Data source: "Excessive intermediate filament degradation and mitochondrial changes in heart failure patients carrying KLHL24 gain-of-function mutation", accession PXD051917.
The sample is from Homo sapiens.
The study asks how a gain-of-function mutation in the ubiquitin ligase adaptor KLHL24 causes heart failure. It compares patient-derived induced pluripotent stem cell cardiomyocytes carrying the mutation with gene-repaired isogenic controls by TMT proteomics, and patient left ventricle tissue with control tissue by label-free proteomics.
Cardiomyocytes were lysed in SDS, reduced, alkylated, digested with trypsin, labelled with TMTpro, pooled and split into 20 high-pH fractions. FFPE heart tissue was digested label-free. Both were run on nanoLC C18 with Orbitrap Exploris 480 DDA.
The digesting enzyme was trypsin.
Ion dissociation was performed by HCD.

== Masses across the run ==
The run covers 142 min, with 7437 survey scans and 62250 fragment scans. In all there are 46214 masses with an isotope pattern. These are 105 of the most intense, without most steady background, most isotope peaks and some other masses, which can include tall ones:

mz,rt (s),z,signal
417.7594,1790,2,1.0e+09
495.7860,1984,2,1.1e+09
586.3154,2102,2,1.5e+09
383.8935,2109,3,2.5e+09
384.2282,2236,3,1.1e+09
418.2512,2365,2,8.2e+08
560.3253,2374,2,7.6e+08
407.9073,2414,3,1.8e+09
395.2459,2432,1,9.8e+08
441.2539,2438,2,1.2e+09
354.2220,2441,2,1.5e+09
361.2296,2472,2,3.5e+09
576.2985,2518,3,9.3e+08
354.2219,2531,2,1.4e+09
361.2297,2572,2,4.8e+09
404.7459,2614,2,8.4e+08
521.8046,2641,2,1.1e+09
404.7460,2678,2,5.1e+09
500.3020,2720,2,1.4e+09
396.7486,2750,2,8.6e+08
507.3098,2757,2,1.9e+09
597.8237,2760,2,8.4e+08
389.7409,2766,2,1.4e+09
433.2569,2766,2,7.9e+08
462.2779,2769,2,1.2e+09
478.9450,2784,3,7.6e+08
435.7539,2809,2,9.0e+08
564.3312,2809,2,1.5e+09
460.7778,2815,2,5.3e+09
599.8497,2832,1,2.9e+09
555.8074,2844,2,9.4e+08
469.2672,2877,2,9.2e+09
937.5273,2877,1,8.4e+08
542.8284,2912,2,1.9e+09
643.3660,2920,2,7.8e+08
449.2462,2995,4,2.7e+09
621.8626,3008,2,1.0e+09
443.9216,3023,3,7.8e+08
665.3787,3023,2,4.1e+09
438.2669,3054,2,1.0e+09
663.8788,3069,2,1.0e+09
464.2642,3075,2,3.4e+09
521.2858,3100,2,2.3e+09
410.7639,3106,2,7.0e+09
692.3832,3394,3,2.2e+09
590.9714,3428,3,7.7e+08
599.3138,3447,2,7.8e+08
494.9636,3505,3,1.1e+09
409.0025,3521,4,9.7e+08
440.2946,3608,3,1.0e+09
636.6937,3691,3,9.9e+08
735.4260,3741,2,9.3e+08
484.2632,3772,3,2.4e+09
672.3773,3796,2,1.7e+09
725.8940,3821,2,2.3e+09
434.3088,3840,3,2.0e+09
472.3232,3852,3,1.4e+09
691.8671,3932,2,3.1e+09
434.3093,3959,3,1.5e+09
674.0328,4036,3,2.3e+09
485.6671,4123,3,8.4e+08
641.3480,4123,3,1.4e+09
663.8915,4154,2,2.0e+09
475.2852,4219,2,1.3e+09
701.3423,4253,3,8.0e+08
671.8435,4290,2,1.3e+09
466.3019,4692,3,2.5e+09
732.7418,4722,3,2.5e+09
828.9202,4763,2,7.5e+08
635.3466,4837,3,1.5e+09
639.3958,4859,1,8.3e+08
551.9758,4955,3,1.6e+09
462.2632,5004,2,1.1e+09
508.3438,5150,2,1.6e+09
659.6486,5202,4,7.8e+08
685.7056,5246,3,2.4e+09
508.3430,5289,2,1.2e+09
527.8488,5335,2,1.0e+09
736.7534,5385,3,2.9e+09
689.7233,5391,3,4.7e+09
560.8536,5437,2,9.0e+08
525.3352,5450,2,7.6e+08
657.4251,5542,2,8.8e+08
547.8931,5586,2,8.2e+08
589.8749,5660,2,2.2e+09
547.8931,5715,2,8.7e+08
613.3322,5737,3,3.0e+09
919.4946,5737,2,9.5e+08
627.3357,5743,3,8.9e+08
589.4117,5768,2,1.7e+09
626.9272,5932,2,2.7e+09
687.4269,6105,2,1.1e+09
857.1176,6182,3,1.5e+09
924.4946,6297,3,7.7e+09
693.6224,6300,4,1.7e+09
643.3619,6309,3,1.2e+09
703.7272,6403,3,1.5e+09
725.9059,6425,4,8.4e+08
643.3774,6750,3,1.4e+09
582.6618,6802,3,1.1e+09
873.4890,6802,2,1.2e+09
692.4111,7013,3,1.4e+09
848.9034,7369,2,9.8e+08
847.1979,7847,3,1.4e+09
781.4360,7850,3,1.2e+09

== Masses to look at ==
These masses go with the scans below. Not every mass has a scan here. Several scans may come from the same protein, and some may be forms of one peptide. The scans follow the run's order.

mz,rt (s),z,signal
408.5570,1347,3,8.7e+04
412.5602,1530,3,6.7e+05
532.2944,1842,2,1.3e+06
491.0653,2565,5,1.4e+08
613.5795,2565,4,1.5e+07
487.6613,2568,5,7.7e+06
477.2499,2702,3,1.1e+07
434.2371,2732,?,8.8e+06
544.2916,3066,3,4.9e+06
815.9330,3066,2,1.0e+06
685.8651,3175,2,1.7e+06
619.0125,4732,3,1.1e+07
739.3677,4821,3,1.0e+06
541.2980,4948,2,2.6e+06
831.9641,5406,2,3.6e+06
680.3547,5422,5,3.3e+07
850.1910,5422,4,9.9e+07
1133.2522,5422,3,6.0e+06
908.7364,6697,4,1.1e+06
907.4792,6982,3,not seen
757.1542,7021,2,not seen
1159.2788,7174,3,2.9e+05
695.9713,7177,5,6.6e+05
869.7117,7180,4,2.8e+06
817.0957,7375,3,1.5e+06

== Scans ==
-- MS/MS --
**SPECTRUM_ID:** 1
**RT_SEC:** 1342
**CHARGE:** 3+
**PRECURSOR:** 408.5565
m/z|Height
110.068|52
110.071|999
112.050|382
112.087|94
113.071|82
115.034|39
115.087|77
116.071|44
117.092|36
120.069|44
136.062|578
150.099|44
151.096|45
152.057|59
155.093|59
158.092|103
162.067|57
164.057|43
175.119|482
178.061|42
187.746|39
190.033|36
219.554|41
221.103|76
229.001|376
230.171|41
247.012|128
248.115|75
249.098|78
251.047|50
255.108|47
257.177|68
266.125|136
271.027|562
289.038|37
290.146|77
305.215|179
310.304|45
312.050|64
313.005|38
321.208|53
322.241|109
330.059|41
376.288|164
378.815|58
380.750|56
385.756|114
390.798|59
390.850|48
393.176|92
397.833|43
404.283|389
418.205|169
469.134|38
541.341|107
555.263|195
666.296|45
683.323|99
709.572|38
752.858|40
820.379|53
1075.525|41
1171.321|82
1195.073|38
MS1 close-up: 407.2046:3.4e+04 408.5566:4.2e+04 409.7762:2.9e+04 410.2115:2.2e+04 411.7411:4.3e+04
Best hit: (tmtpro)-VHQHQDR
Estimated confidence: almost certain
From: Zinc finger protein 827 (ZNF827, Q17R98)
Peak annotations: 175.119 y(1)+; 290.146 y(2)+; 418.205 y(3)+; 555.263 y(4)+; 683.323 y(5)+; 820.379 y(6)+; 404.283 b(1)+; 541.341 b(2)+; 158.092 y(1)-NH3+; 666.296 y(5)-NH3+; 376.288 a(1)+; 110.071 imm H; 112.087 imm R-NH3; 305.215 cleaved tag

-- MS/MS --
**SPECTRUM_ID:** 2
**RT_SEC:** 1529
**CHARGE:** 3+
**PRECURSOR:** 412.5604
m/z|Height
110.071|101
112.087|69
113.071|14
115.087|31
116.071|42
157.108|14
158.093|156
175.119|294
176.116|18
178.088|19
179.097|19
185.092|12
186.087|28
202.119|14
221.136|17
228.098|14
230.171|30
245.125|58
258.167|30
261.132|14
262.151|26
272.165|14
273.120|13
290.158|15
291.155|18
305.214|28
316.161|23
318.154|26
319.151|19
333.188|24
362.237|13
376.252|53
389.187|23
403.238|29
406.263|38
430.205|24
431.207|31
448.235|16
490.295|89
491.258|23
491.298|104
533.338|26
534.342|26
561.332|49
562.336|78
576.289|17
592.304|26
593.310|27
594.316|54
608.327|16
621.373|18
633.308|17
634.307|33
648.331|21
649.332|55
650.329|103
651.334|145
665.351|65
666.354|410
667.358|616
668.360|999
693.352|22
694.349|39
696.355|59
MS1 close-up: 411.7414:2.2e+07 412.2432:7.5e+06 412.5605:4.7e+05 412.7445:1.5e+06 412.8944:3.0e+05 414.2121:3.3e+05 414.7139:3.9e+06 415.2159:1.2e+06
Best hit: (tmtpro)-THTTSASAR
Estimated confidence: highly likely
From: Phenylalanine--tRNA ligase alpha subunit (FARSA, Q9Y285)
Peak annotations: 175.119 y(1)+; 333.188 y(3)+; 491.258 y(5)+; 592.304 y(6)+; 693.352 y(7)+; 406.263 b(1)+; 272.165 b(2)++; 157.108 y(1)-H2O+; 158.093 y(1)-NH3+; 316.161 y(3)-NH3+; 110.071 imm H; 112.087 imm R-NH3; 305.214 cleaved tag

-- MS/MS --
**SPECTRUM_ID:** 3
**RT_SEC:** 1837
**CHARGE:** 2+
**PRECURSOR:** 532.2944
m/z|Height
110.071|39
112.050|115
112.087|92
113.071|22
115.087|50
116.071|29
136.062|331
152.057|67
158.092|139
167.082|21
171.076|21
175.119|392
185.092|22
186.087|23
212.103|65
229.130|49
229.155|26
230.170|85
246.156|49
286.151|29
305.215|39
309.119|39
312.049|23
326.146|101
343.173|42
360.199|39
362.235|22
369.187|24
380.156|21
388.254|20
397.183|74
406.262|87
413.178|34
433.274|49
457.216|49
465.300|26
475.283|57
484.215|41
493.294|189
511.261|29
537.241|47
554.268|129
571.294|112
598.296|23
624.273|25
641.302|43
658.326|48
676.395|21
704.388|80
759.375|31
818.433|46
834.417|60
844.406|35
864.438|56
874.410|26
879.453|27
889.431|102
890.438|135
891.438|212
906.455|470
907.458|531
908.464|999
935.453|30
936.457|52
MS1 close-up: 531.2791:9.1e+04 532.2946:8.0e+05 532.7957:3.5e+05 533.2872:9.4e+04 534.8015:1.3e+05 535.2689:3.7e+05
Best hit: (tmtpro)-TSPNNAR
Estimated confidence: almost certain
From: Chromodomain Y-like protein (CDYL, Q9Y232)
Peak annotations: 175.119 y(1)+; 246.156 y(2)+; 360.199 y(3)+; 571.294 y(5)+; 286.151 y(5)++; 658.326 y(6)+; 406.262 b(1)+; 493.294 b(2)+; 704.388 b(4)+; 818.433 b(5)+; 158.092 y(1)-NH3+; 229.130 y(2)-NH3+; 343.173 y(3)-NH3+; 457.216 y(4)-NH3+; 554.268 y(5)-NH3+; 641.302 y(6)-NH3+; 475.283 b(2)-H2O+; 465.300 a(2)+; 676.395 a(4)+; 326.146 int. PNN; 397.183 int. PNNA; 413.178 int. SPNN; 112.087 imm R-NH3; 305.215 cleaved tag

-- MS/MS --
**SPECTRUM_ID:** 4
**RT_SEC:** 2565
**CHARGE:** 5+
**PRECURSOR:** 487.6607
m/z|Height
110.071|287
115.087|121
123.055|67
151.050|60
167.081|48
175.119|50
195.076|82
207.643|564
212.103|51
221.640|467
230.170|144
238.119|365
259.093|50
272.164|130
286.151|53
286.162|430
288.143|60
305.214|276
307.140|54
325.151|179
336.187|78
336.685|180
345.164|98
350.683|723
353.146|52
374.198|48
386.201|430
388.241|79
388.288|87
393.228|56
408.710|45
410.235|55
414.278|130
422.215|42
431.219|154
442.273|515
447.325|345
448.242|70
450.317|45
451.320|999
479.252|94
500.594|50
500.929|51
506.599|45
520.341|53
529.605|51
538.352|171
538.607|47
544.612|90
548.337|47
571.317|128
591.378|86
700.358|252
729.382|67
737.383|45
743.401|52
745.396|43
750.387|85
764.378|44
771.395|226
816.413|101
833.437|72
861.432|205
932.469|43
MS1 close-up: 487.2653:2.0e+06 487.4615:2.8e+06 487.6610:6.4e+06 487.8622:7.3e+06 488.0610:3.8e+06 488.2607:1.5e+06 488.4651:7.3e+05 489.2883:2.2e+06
Best hit: (tmtpro)-HEEAPGHRPTTNPN(-nh3)ASK(tmtpro)
Estimated confidence: more likely than not
Alternative assignments: (tmtpro)-HEEAPGHRPTTN(-nh3)PNASK(tmtpro), less likely
The doubt is over which residue is modified.
From: Cysteine and glycine-rich protein 1 (CSRP1, P21291), if the peptide is right
Peak annotations (first sequence): 451.320 y(1)+; 538.352 y(2)+; 442.273 b(1)+; 221.640 b(1)++; 571.317 b(2)+; 286.162 b(2)++; 700.358 b(3)+; 350.683 b(3)++; 771.395 b(4)+; 386.201 b(4)++; 506.599 b(11)+++; 816.413 b(12)++; 544.612 b(12)+++; 520.341 y(2)-H2O+; 591.378 y(3)-H2O+; 393.228 y(5)-H2O++; 750.387 b(11)-H2O++; 414.278 a(1)+; 743.401 a(4)+; 167.081 int. PN(-nh3)-CO; 195.076 int. PN(-nh3); 212.103 int. NP; 259.093 int. EE; 353.146 int. PN(-nh3)AS; 448.242 int. PGHR; 110.071 imm H; 305.214 cleaved tag

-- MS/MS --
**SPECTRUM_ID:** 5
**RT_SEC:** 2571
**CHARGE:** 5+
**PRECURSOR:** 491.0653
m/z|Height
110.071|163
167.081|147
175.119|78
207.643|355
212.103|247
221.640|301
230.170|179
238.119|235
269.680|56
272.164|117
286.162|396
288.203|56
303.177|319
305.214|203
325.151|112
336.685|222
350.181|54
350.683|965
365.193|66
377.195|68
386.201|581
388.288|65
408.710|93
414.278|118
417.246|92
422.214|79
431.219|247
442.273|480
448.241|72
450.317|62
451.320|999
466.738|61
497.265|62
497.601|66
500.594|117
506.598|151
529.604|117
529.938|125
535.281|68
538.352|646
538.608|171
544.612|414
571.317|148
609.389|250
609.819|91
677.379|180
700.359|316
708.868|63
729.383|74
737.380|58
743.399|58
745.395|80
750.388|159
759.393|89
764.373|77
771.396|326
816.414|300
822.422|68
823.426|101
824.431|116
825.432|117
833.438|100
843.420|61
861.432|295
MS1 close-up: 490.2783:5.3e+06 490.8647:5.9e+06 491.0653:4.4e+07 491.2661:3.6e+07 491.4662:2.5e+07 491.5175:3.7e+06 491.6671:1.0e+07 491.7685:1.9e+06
Best hit: (tmtpro)-HEEAPGHRPTTNPNASK(tmtpro)
Estimated confidence: almost certain
From: Cysteine and glycine-rich protein 1 (CSRP1, P21291)
Peak annotations: 451.320 y(1)+; 538.352 y(2)+; 269.680 y(2)++; 609.389 y(3)+; 442.273 b(1)+; 221.640 b(1)++; 571.317 b(2)+; 286.162 b(2)++; 700.359 b(3)+; 350.683 b(3)++; 771.396 b(4)+; 386.201 b(4)++; 609.819 b(8)++; 708.868 b(10)++; 759.393 b(11)++; 506.598 b(11)+++; 816.414 b(12)++; 544.612 b(12)+++; 377.195 b(4)-H2O++; 750.388 b(11)-H2O++; 414.278 a(1)+; 743.399 a(4)+; 212.103 int. NP; 448.241 int. PGHR; 110.071 imm H; 305.214 cleaved tag

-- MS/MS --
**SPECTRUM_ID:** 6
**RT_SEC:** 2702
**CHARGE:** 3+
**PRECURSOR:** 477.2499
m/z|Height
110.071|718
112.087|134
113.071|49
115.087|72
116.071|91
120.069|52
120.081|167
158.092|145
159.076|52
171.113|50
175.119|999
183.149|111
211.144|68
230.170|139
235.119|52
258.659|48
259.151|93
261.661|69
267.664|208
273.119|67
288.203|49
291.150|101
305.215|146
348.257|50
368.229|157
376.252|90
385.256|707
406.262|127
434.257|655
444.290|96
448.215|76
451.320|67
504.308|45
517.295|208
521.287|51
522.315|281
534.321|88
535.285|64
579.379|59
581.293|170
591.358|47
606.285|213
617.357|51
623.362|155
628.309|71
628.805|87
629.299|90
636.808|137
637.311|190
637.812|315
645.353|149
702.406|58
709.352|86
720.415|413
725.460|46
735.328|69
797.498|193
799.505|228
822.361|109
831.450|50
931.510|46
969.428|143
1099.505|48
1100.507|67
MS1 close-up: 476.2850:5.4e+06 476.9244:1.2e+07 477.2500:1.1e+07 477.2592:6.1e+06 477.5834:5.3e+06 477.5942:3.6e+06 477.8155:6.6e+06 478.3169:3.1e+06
Best hit: (tmtpro)-RFSEGTSADR
Estimated confidence: almost certain
From: 26S proteasome regulatory subunit 10B (PSMC6, P62333)
Peak annotations: 175.119 y(1)+; 448.215 y(4)+; 606.285 y(6)+; 735.328 y(7)+; 822.361 y(8)+; 969.428 y(9)+; 535.285 b(7)++; 158.092 y(1)-NH3+; 273.119 y(2)-NH3+; 591.358 b(2)-NH3+; 112.087 imm R-NH3; 120.081 imm F; 305.215 cleaved tag

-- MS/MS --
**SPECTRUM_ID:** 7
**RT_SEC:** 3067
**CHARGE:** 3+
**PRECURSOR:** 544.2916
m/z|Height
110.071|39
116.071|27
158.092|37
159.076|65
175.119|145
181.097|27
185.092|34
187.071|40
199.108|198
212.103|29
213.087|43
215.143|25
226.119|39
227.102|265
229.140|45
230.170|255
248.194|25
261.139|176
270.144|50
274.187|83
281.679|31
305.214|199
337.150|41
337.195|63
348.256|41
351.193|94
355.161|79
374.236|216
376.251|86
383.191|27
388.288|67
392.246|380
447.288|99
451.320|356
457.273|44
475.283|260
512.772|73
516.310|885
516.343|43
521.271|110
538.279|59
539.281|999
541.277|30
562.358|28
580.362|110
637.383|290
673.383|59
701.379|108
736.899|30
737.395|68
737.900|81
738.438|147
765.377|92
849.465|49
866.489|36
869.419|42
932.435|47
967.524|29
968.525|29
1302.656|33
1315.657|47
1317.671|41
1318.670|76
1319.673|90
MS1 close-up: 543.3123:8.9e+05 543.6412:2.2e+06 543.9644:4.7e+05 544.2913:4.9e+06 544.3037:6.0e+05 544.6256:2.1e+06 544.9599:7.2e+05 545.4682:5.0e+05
Best hit: (tmtpro)-SM(ox)PEQTGEK(tmtpro)
Estimated confidence: almost certain
From: Large ribosomal subunit protein eL30 (RPL30, P62888)
Peak annotations: 451.320 y(1)+; 580.362 y(2)+; 637.383 y(3)+; 738.438 y(4)+; 866.489 y(5)+; 392.246 b(1)+; 539.281 b(2)+; 765.377 b(4)+; 281.679 y(2)-H2O++; 849.465 y(5)-NH3+; 475.283 b(2)-CH4SO+; 521.271 b(2)-H2O+; 701.379 b(4)-CH4SO+; 337.150 int. PEQ-H2O; 355.161 int. PEQ; 305.214 cleaved tag

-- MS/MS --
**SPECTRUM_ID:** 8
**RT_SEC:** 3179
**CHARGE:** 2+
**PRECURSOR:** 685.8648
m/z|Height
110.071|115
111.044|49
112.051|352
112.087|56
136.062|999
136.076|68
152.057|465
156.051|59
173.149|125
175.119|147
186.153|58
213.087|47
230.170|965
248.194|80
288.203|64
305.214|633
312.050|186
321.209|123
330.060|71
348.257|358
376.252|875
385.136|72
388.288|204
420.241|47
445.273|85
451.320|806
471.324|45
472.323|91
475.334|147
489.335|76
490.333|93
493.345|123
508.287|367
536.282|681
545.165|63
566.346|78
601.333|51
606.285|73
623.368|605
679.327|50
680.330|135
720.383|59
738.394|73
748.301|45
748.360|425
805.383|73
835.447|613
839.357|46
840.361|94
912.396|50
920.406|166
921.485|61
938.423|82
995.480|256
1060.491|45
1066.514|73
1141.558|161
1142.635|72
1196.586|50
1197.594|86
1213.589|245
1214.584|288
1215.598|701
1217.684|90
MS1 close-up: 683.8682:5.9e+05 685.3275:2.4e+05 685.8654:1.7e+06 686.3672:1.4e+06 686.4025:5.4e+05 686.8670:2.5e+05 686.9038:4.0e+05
Best hit: (tmtpro)-AC(cam)PDGDK(tmtpro)
Estimated confidence: almost certain
From: Zinc finger CCCH domain-containing protein 7B (ZC3H7B, Q9UGR2)
Peak annotations: 451.320 y(1)+; 566.346 y(2)+; 623.368 y(3)+; 738.394 y(4)+; 835.447 y(5)+; 995.480 y(6)+; 376.252 b(1)+; 536.282 b(2)+; 748.360 b(4)+; 805.383 b(5)+; 920.406 b(6)+; 720.383 y(4)-H2O+; 348.257 a(1)+; 508.287 a(2)+; 385.136 int. PDGD; 305.214 cleaved tag

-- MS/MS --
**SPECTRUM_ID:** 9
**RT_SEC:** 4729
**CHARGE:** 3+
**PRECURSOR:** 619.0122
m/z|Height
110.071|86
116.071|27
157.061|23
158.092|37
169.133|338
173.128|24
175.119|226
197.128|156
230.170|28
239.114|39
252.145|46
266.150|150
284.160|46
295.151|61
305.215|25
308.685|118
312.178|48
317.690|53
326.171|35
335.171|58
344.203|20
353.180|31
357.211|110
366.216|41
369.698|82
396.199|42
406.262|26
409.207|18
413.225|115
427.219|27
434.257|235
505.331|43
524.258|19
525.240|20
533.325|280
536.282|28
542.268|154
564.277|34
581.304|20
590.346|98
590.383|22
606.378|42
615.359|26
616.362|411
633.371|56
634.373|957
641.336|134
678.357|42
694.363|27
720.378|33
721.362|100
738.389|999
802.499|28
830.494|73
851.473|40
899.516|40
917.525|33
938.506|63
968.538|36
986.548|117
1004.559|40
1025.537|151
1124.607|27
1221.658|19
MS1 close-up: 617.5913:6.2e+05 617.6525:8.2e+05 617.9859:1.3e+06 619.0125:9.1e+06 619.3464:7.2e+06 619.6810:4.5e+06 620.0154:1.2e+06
Best hit: (tmtpro)-EVTPVSSIPVETHR
Estimated confidence: almost certain
From: Endoplasmic reticulum transmembrane helix translocase (ATP13A1, Q9HD20)
Peak annotations: 175.119 y(1)+; 312.178 y(2)+; 413.225 y(3)+; 542.268 y(4)+; 641.336 y(5)+; 738.389 y(6)+; 369.698 y(6)++; 851.473 y(7)+; 938.506 y(8)+; 1025.537 y(9)+; 1124.607 y(10)+; 1221.658 y(11)+; 434.257 b(1)+; 533.325 b(2)+; 634.373 b(3)+; 830.494 b(5)+; 917.525 b(6)+; 1004.559 b(7)+; 158.092 y(1)-NH3+; 295.151 y(2)-NH3+; 396.199 y(3)-NH3+; 524.258 y(4)-H2O+; 525.240 y(4)-NH3+; 720.378 y(6)-H2O+; 721.362 y(6)-NH3+; 616.362 b(3)-H2O+; 899.516 b(6)-H2O+; 986.548 b(7)-H2O+; 406.262 a(1)+; 505.331 a(2)+; 606.378 a(3)+; 802.499 a(5)+; 169.133 int. PV-CO; 197.128 int. PV; 239.114 int. TH; 266.150 int. PVS-H2O; 284.160 int. PVS; 326.171 int. PVE; 427.219 int. PVET; 564.277 int. PVETH; 110.071 imm H; 305.215 cleaved tag

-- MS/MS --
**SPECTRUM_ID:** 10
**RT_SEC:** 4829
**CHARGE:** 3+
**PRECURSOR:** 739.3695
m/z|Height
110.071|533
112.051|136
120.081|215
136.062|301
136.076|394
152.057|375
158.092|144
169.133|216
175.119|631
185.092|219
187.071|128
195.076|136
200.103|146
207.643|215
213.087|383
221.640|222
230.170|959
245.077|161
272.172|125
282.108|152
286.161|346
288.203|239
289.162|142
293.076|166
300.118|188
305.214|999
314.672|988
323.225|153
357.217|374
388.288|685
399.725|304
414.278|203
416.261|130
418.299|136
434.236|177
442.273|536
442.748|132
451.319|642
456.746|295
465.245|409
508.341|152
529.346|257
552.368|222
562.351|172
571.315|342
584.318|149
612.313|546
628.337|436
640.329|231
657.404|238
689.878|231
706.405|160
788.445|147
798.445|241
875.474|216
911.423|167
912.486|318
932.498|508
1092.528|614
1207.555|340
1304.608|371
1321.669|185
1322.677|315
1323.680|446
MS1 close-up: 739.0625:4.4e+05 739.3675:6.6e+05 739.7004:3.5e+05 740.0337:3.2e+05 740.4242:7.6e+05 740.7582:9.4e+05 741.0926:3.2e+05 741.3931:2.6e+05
Best hit: (tmtpro)-HEGLGNPDC(cam)GSMQLQLR
Estimated confidence: almost certain
From: SLIT and NTRK-like protein 4 (SLITRK4, Q8IW52)
Peak annotations: 175.119 y(1)+; 288.203 y(2)+; 416.261 y(3)+; 529.346 y(4)+; 657.404 y(5)+; 788.445 y(6)+; 875.474 y(7)+; 932.498 y(8)+; 1092.528 y(9)+; 1207.555 y(10)+; 1304.608 y(11)+; 442.273 b(1)+; 221.640 b(1)++; 571.315 b(2)+; 286.161 b(2)++; 628.337 b(3)+; 314.672 b(3)++; 798.445 b(5)+; 399.725 b(5)++; 912.486 b(6)+; 456.746 b(6)++; 158.092 y(1)-NH3+; 414.278 a(1)+; 185.092 int. PD-CO; 187.071 int. EG; 213.087 int. PD; 110.071 imm H; 305.214 cleaved tag

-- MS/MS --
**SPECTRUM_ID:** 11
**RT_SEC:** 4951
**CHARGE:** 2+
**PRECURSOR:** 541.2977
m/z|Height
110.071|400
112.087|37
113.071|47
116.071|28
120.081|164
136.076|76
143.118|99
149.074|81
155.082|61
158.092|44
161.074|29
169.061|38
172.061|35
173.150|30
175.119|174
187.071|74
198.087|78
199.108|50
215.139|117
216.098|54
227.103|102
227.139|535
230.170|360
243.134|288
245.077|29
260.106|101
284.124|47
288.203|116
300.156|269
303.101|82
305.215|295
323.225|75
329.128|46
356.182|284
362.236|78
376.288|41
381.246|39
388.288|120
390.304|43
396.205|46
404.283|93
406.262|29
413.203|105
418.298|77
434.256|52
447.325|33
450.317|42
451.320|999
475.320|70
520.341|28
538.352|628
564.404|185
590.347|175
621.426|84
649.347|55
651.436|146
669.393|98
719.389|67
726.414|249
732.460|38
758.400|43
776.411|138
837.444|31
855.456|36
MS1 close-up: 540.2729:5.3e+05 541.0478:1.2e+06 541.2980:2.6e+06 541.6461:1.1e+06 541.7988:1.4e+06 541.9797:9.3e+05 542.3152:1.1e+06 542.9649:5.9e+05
Best hit: (ac)-ALEGMSK(tmtpro)
Estimated confidence: almost certain
From: RNA-binding protein 34 (RBM34, P42696)
Peak annotations: 451.320 y(1)+; 538.352 y(2)+; 669.393 y(3)+; 726.414 y(4)+; 855.456 y(5)+; 227.139 b(2)+; 356.182 b(3)+; 413.203 b(4)+; 520.341 y(2)-H2O+; 837.444 y(5)-H2O+; 300.156 int. LEG; 305.215 cleaved tag
Probably co-isolated: (tmtpro)-GIDEGPEGLK(tmtpro), charge 3, m/z 541.65; its peaks: 475.320 b(2)+; 564.404 y(2)+; 590.347 b(3)+; 621.426 y(3)+; 719.389 b(4)+; 776.411 b(5)+

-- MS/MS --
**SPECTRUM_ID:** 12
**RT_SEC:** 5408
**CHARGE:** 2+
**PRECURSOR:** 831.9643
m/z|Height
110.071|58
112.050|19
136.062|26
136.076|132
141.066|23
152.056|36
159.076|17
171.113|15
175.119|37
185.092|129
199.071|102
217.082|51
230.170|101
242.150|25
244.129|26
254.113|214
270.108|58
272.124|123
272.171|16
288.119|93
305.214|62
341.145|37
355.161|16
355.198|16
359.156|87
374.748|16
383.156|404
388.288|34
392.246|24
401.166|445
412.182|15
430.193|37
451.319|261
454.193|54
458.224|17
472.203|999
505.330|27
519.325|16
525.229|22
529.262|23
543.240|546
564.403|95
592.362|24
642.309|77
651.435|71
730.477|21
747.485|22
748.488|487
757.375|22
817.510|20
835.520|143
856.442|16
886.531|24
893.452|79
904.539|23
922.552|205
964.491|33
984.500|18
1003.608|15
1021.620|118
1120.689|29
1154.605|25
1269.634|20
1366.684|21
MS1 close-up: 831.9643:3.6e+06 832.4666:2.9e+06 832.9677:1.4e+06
Best hit: (ac)-AASEAAVVSSPSLK(tmtpro)
Estimated confidence: almost certain
From: Pseudouridylate synthase TRUB1 (TRUB1, Q8WWH5)
Peak annotations: 451.319 y(1)+; 564.403 y(2)+; 651.435 y(3)+; 748.488 y(4)+; 835.520 y(5)+; 922.552 y(6)+; 1021.620 y(7)+; 1120.689 y(8)+; 185.092 b(2)+; 272.124 b(3)+; 401.166 b(4)+; 472.203 b(5)+; 543.240 b(6)+; 642.309 b(7)+; 730.477 y(4)-H2O+; 817.510 y(5)-H2O+; 904.539 y(6)-H2O+; 1003.608 y(7)-H2O+; 254.113 b(3)-H2O+; 383.156 b(4)-H2O+; 454.193 b(5)-H2O+; 525.229 b(6)-H2O+; 244.129 a(3)+; 141.066 int. AS-H2O; 159.076 int. AS; 171.113 int. AV; 199.071 int. SE-H2O; 217.082 int. SE; 242.150 int. AAV; 270.108 int. ASE-H2O; 288.119 int. ASE; 359.156 int. ASEA; 305.214 cleaved tag

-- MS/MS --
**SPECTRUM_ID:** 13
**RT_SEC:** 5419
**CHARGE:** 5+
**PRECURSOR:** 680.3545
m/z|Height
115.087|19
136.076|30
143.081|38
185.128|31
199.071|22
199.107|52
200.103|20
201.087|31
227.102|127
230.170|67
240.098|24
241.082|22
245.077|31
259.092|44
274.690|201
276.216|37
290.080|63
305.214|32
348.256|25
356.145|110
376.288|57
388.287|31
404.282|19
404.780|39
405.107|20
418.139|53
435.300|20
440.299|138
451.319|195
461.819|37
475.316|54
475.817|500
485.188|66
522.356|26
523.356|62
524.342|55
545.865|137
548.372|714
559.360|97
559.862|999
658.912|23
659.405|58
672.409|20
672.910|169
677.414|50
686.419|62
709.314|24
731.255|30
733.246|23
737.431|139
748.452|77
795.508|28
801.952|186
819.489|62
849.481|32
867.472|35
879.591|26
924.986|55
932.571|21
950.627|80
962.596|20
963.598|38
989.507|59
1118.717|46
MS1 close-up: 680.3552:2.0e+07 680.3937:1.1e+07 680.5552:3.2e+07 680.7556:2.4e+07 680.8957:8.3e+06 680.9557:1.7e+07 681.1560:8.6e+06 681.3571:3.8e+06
Best hit: (tmtpro)-K(tmtpro)AAAPAPEEEMDEC(cam)EQALAAEPK(tmtpro)
Estimated confidence: almost certain
From: Elongation factor 1-gamma (EEF1G, P26641)
Peak annotations: 451.319 y(1)+; 548.372 y(2)+; 274.690 y(2)++; 677.414 y(3)+; 748.452 y(4)+; 819.489 y(5)+; 932.571 y(6)+; 404.780 b(2)++; 879.591 b(3)+; 440.299 b(3)++; 950.627 b(4)+; 475.817 b(4)++; 524.342 b(5)++; 1118.717 b(6)+; 559.862 b(6)++; 672.910 b(8)++; 737.431 b(9)++; 801.952 b(10)++; 867.472 b(11)++; 924.986 b(12)++; 989.507 b(13)++; 659.405 y(3)-H2O+; 115.087 int. AA-CO; 143.081 int. AA; 185.128 int. AL; 199.107 int. PE-CO; 200.103 int. QA; 201.087 int. AE; 227.102 int. PE; 241.082 int. EE-H2O; 245.077 int. DE; 259.092 int. EE; 290.080 int. EC(cam); 356.145 int. PEE; 405.107 int. DEC(cam); 418.139 int. C(cam)EQ; 485.188 int. PEEE; 731.255 int. PEEEMD; 305.214 cleaved tag

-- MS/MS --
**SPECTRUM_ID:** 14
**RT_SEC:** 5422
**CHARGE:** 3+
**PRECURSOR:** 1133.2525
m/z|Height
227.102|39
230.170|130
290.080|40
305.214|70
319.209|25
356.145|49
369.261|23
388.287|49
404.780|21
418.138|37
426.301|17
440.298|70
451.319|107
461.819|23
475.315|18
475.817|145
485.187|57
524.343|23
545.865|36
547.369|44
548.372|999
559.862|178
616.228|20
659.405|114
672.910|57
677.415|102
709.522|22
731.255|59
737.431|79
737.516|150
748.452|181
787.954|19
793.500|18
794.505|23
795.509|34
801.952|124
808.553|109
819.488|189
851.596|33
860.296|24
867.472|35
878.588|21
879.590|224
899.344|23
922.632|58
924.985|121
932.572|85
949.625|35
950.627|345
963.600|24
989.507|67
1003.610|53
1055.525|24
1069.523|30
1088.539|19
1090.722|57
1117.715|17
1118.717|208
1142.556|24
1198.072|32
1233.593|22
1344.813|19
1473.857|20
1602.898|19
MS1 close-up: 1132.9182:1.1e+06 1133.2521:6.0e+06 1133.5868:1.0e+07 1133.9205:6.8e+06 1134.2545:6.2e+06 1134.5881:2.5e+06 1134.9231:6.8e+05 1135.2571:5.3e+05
The same neutral mass as scan 13, at another charge and at about the same time. Shared peaks include that scan's b(12)++, b(13)++, y(1)+, y(2)+, y(3)+, y(4)+, y(5)+ and y(6)+.
Best hit: (tmtpro)-K(tmtpro)AAAPAPEEEMDEC(cam)EQALAAEPK(tmtpro)
Estimated confidence: almost certain
From: Elongation factor 1-gamma (EEF1G, P26641)
Peak annotations: 451.319 y(1)+; 548.372 y(2)+; 677.415 y(3)+; 748.452 y(4)+; 819.488 y(5)+; 932.572 y(6)+; 1003.610 y(7)+; 737.516 b(1)+; 369.261 b(1)++; 808.553 b(2)+; 404.780 b(2)++; 879.590 b(3)+; 440.298 b(3)++; 950.627 b(4)+; 475.817 b(4)++; 524.343 b(5)++; 1118.717 b(6)+; 559.862 b(6)++; 1344.813 b(8)+; 672.910 b(8)++; 1473.857 b(9)+; 737.431 b(9)++; 1602.898 b(10)+; 801.952 b(10)++; 867.472 b(11)++; 924.985 b(12)++; 989.507 b(13)++; 1069.523 b(14)++; 1198.072 b(16)++; 1233.593 b(17)++; 659.405 y(3)-H2O+; 709.522 a(1)+; 851.596 a(3)+; 922.632 a(4)+; 1090.722 a(6)+; 227.102 int. PE; 290.080 int. EC(cam); 356.145 int. PEE; 418.138 int. C(cam)EQ; 485.187 int. PEEE; 616.228 int. PEEEM; 731.255 int. PEEEMD; 305.214 cleaved tag

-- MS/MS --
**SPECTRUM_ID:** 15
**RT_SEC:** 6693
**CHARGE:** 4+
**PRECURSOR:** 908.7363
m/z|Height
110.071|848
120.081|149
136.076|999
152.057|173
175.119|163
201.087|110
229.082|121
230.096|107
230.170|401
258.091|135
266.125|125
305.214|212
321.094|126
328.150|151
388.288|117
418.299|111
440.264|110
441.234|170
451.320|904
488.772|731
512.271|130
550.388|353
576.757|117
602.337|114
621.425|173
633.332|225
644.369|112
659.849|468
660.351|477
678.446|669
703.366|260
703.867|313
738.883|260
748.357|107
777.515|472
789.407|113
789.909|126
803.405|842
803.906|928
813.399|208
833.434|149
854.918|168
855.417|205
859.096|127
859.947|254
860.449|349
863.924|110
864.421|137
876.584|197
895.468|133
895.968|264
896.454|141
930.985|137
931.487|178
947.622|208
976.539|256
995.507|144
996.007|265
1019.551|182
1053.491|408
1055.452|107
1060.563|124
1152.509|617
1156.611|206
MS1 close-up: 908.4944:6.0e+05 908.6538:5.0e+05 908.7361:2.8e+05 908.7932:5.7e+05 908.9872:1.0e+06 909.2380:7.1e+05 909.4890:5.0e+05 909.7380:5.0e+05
Best hit: (tmtpro)-RLEASDGGLDSAELAAELGMEHQAVVGAVK(tmtpro)
Estimated confidence: almost certain
From: Phenylalanine--tRNA ligase alpha subunit (FARSA, Q9Y285)
Peak annotations: 451.320 y(1)+; 550.388 y(2)+; 621.425 y(3)+; 678.446 y(4)+; 777.515 y(5)+; 876.584 y(6)+; 947.622 y(7)+; 976.539 b(6)+; 488.772 b(6)++; 602.337 b(9)++; 659.849 b(10)++; 703.366 b(11)++; 738.883 b(12)++; 803.405 b(13)++; 859.947 b(14)++; 895.468 b(15)++; 930.985 b(16)++; 995.507 b(17)++; 201.087 int. EA; 266.125 int. HQ; 110.071 imm H; 305.214 cleaved tag; 660.351 b(10)++ M+1; 703.867 b(11)++ M+1; 803.906 b(13)++ M+1; 860.449 b(14)++ M+1; 895.968 b(15)++ M+1; 931.487 b(16)++ M+1; 996.007 b(17)++ M+1
Probably co-isolated: (tmtpro)-GMQELGVHPDQETYTDYVIPC(cam)FDSVNSAR, charge 4, m/z 908.93; its peaks: 175.119 y(1)+; 633.332 y(6)+; 748.357 y(7)+; 1019.551 b(7)+; 1055.452 y(9)+; 1152.509 y(10)+; 1156.611 b(8)+

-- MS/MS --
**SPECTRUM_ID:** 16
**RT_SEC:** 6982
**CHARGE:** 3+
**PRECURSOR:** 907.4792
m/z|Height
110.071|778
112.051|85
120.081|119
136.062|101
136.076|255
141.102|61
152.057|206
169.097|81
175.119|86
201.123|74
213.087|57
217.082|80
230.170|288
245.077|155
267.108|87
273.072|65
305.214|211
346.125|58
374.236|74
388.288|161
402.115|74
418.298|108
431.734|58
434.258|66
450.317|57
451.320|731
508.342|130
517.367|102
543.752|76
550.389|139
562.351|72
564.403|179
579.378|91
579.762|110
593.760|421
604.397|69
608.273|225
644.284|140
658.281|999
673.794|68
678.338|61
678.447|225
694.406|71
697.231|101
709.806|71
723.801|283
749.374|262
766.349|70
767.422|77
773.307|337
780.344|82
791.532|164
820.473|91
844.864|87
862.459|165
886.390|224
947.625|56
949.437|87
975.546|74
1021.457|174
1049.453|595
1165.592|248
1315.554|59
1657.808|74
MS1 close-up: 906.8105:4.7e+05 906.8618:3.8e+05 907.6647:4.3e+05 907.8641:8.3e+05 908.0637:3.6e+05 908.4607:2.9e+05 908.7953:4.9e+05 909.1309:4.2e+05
Best hit: (tmtpro)-LVSTDTEDIVSAVTSEGSDGK(tmtpro) isolated at M+2
Estimated confidence: highly likely
From: Zinc finger protein 827 (ZNF827, Q17R98)
Peak annotations: 451.320 y(1)+; 508.342 y(2)+; 767.422 y(5)+; 418.298 b(1)+; 517.367 b(2)+; 604.397 b(3)+; 820.473 b(5)+; 1165.592 b(8)+; 305.214 cleaved tag

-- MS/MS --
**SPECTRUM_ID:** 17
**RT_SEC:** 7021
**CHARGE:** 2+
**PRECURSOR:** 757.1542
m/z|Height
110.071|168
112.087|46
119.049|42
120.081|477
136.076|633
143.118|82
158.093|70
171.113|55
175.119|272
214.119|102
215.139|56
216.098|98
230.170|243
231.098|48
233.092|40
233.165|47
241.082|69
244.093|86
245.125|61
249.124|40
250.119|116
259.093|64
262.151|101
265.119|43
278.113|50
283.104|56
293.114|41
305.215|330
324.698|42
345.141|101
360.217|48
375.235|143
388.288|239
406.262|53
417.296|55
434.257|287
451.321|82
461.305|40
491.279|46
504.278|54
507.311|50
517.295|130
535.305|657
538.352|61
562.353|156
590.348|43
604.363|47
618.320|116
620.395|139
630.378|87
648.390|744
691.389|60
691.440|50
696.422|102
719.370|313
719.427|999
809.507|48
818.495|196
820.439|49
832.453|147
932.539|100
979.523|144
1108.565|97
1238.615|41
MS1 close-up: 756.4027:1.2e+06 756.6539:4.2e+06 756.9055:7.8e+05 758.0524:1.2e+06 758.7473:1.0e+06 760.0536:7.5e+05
Best hit: none found

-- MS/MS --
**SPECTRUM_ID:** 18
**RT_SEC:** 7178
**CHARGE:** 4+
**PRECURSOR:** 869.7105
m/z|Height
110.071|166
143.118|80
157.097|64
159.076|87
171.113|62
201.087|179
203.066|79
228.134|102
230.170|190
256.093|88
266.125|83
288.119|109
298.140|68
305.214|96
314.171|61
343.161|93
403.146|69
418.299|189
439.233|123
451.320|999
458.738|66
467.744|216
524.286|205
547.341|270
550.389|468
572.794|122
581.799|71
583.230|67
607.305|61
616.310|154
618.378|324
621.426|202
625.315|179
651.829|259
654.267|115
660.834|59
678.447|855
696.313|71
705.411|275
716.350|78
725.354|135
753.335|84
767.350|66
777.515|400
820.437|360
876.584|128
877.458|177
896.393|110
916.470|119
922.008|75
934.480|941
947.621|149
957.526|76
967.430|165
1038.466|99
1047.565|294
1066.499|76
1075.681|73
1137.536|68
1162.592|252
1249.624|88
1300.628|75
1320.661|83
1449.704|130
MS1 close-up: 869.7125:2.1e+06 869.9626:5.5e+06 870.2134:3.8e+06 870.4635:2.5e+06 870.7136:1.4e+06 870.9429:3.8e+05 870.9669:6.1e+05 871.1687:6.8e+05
Against scan 15, this peptide measures about 156.10 Da lighter. The peaks in common include that scan's y(1)+, y(2)+, y(3)+, y(4)+, y(5)+, y(6)+ and y(7)+. Moved by the same mass: that scan's b(6)+ to 820.437 (b(5)+ here).
Best hit: (tmtpro)-LEASDGGLDSAELAAELGMEHQAVVGAVK(tmtpro)
Estimated confidence: almost certain
From: Phenylalanine--tRNA ligase alpha subunit (FARSA, Q9Y285)
Peak annotations: 451.320 y(1)+; 550.389 y(2)+; 621.426 y(3)+; 678.447 y(4)+; 777.515 y(5)+; 876.584 y(6)+; 947.621 y(7)+; 1075.681 y(8)+; 922.008 y(15)++; 957.526 y(16)++; 418.299 b(1)+; 547.341 b(2)+; 618.378 b(3)+; 705.411 b(4)+; 820.437 b(5)+; 877.458 b(6)+; 934.480 b(7)+; 1047.565 b(8)+; 1162.592 b(9)+; 1249.624 b(10)+; 1320.661 b(11)+; 1449.704 b(12)+; 1300.628 b(23)++; 916.470 b(7)-H2O+; 143.118 int. GL-CO; 157.097 int. VG; 159.076 int. AS; 171.113 int. GL; 201.087 int. EA; 203.066 int. SD; 228.134 int. GGL; 266.125 int. HQ; 288.119 int. EAS; 314.171 int. AEL; 343.161 int. DGGL; 403.146 int. EASD; 110.071 imm H; 305.214 cleaved tag

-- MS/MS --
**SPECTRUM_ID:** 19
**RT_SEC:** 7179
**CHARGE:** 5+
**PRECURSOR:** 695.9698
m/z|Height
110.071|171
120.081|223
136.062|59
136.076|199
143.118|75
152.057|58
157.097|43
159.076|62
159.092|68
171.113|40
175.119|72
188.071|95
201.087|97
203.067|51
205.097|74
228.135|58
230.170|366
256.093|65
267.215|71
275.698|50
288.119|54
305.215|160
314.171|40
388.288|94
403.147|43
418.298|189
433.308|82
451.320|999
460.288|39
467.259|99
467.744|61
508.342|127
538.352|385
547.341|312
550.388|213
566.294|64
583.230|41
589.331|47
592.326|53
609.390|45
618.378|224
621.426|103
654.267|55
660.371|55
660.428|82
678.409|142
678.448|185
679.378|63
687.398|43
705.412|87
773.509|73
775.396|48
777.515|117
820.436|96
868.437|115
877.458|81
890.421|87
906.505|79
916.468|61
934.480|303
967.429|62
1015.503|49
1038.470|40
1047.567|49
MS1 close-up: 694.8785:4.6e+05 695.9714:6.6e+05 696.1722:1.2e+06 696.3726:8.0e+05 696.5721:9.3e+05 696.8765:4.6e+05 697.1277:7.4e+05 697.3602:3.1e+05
Same neutral mass as scan 18, in a different charge state and at about the same time. The peaks in common include that scan's b(6)+, b(7)+, b(8)+, y(1)+, y(2)+, y(3)+, y(4)+ and y(5)+.
Best hit: (tmtpro)-LEASDGGLDSAELAAELGMEHQAVVGAVK(tmtpro)
Estimated confidence: almost certain
From: Phenylalanine--tRNA ligase alpha subunit (FARSA, Q9Y285)
Peak annotations: 451.320 y(1)+; 550.388 y(2)+; 275.698 y(2)++; 621.426 y(3)+; 678.448 y(4)+; 777.515 y(5)+; 418.298 b(1)+; 547.341 b(2)+; 618.378 b(3)+; 705.412 b(4)+; 820.436 b(5)+; 877.458 b(6)+; 934.480 b(7)+; 1047.567 b(8)+; 433.308 y(1)-H2O+; 687.398 b(4)-H2O+; 916.468 b(7)-H2O+; 143.118 int. GL-CO; 157.097 int. VG; 159.076 int. AS; 171.113 int. GL; 201.087 int. EA; 203.067 int. SD; 228.135 int. GGL; 288.119 int. EAS; 314.171 int. AEL; 403.147 int. EASD; 110.071 imm H; 305.215 cleaved tag

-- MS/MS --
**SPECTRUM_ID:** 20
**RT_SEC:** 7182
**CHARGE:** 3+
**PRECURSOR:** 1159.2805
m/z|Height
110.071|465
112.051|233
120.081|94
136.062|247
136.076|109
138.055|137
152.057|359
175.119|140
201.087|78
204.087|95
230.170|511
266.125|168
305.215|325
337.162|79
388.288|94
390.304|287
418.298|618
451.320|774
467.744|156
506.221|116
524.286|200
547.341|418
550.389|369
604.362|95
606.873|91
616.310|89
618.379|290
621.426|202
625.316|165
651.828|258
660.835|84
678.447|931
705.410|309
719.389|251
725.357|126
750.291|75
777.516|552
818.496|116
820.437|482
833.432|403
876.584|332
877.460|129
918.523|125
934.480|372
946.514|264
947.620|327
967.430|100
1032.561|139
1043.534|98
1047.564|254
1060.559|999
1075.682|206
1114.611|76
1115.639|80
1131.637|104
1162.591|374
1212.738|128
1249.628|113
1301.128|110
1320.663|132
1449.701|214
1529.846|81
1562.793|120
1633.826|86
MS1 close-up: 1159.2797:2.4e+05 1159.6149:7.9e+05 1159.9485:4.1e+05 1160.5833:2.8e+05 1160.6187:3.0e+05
The same neutral mass as scan 18, at another charge and at about the same time. Recurring here: that scan's y(1)+, y(2)+, y(3)+, y(4)+, y(5)+, y(6)+, y(7)+ and y(8)+.
Best hit: (tmtpro)-LEASDGGLDSAELAAELGMEHQAVVGAVK(tmtpro)
Estimated confidence: almost certain
From: Phenylalanine--tRNA ligase alpha subunit (FARSA, Q9Y285)
Peak annotations: 451.320 y(1)+; 550.389 y(2)+; 621.426 y(3)+; 678.447 y(4)+; 777.516 y(5)+; 876.584 y(6)+; 947.620 y(7)+; 1075.682 y(8)+; 1212.738 y(9)+; 606.873 y(9)++; 1529.846 y(12)+; 418.298 b(1)+; 547.341 b(2)+; 618.379 b(3)+; 705.410 b(4)+; 820.437 b(5)+; 877.460 b(6)+; 934.480 b(7)+; 1047.564 b(8)+; 1162.591 b(9)+; 1249.628 b(10)+; 1320.663 b(11)+; 1449.701 b(12)+; 1562.793 b(13)+; 1633.826 b(14)+; 390.304 a(1)+; 201.087 int. EA; 266.125 int. HQ; 337.162 int. HQA; 110.071 imm H; 305.215 cleaved tag

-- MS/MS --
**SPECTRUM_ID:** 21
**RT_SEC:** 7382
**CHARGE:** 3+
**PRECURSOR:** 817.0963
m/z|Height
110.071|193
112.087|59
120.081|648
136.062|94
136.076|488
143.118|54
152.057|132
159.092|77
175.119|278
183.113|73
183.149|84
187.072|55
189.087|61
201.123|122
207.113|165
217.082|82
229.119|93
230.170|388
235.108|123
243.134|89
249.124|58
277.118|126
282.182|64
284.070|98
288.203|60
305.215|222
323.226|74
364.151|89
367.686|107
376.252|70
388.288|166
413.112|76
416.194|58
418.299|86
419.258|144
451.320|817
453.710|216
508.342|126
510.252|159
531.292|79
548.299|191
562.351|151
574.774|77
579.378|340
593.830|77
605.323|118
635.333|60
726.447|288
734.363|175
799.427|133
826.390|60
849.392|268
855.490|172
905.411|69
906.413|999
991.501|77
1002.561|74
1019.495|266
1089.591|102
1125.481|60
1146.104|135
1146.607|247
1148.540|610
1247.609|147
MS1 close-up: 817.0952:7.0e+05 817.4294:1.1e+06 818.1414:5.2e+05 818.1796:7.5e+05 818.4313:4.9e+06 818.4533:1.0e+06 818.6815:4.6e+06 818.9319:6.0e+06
Best hit: (tmtpro)-NEGEDGLEVLSFEFQK(tmtpro)
Estimated confidence: almost certain
From: Endoplasmic reticulum transmembrane helix translocase (ATP13A1, Q9HD20)
Peak annotations: 451.320 y(1)+; 579.378 y(2)+; 726.447 y(3)+; 855.490 y(4)+; 1002.561 y(5)+; 1089.591 y(6)+; 419.258 b(1)+; 548.299 b(2)+; 605.323 b(3)+; 734.363 b(4)+; 849.392 b(5)+; 906.413 b(6)+; 1019.495 b(7)+; 1148.540 b(8)+; 1247.609 b(9)+; 562.351 y(2)-NH3+; 991.501 a(7)+; 183.113 int. LS-H2O; 187.072 int. EG; 201.123 int. LS; 207.113 int. SF-CO; 229.119 int. EV; 235.108 int. SF; 243.134 int. LE; 249.124 int. FE-CO; 277.118 int. FE; 364.151 int. SFE; 120.081 imm F; 305.215 cleaved tag

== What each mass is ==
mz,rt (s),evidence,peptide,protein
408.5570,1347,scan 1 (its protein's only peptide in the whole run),(tmtpro)-VHQHQDR,ZNF827 (rests on one peptide)
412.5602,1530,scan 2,(tmtpro)-THTTSASAR,FARSA
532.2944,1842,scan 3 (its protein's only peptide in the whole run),(tmtpro)-TSPNNAR,CDYL (rests on one peptide)
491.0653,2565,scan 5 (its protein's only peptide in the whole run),(tmtpro)-HEEAPGHRPTTNPNASK(tmtpro),CSRP1 (rests on one peptide)
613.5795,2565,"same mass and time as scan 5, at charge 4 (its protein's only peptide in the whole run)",(tmtpro)-HEEAPGHRPTTNPNASK(tmtpro),CSRP1 (rests on one peptide)
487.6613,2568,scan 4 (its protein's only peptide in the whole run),(tmtpro)-HEEAPGHRPTTNPN(-nh3)ASK(tmtpro) (uncertain),"CSRP1, if the peptide is right (rests on one peptide)"
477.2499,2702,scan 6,(tmtpro)-RFSEGTSADR,PSMC6
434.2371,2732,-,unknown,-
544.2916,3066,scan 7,(tmtpro)-SM(ox)PEQTGEK(tmtpro),RPL30
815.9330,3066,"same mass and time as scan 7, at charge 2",(tmtpro)-SM(ox)PEQTGEK(tmtpro),RPL30
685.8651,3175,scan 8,(tmtpro)-AC(cam)PDGDK(tmtpro),ZC3H7B
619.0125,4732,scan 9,(tmtpro)-EVTPVSSIPVETHR,ATP13A1
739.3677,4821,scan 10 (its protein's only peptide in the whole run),(tmtpro)-HEGLGNPDC(cam)GSMQLQLR,SLITRK4 (rests on one peptide)
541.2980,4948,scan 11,(ac)-ALEGMSK(tmtpro),RBM34
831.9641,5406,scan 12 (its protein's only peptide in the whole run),(ac)-AASEAAVVSSPSLK(tmtpro),TRUB1 (rests on one peptide)
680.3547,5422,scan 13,(tmtpro)-K(tmtpro)AAAPAPEEEMDEC(cam)EQALAAEPK(tmtpro),EEF1G
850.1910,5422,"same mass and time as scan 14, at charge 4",(tmtpro)-K(tmtpro)AAAPAPEEEMDEC(cam)EQALAAEPK(tmtpro),EEF1G
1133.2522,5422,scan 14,(tmtpro)-K(tmtpro)AAAPAPEEEMDEC(cam)EQALAAEPK(tmtpro),EEF1G
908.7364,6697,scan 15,(tmtpro)-RLEASDGGLDSAELAAELGMEHQAVVGAVK(tmtpro),FARSA
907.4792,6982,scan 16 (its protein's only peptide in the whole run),(tmtpro)-LVSTDTEDIVSAVTSEGSDGK(tmtpro) isolated at M+2,ZNF827 (rests on one peptide)
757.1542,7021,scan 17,unknown,-
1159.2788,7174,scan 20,(tmtpro)-LEASDGGLDSAELAAELGMEHQAVVGAVK(tmtpro),FARSA
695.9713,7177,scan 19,(tmtpro)-LEASDGGLDSAELAAELGMEHQAVVGAVK(tmtpro),FARSA
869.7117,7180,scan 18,(tmtpro)-LEASDGGLDSAELAAELGMEHQAVVGAVK(tmtpro),FARSA
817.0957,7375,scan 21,(tmtpro)-NEGEDGLEVLSFEFQK(tmtpro),ATP13A1

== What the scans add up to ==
- Scans 1 and 16: 2 peptides of Zinc finger protein 827 (ZNF827, Q17R98). These scans cover residues 423-429 and 871-891 of its 1081 residues.
- Scans 2, 15, 18, 19 and 20: 3 peptides of Phenylalanine--tRNA ligase alpha subunit (FARSA, Q9Y285). These scans cover residues 13-42 and 326-334 of its 508 residues.
- Scans 9 and 21: 2 peptides of Endoplasmic reticulum transmembrane helix translocase (ATP13A1, Q9HD20). These scans cover residues 161-176 and 556-569 of its 1204 residues.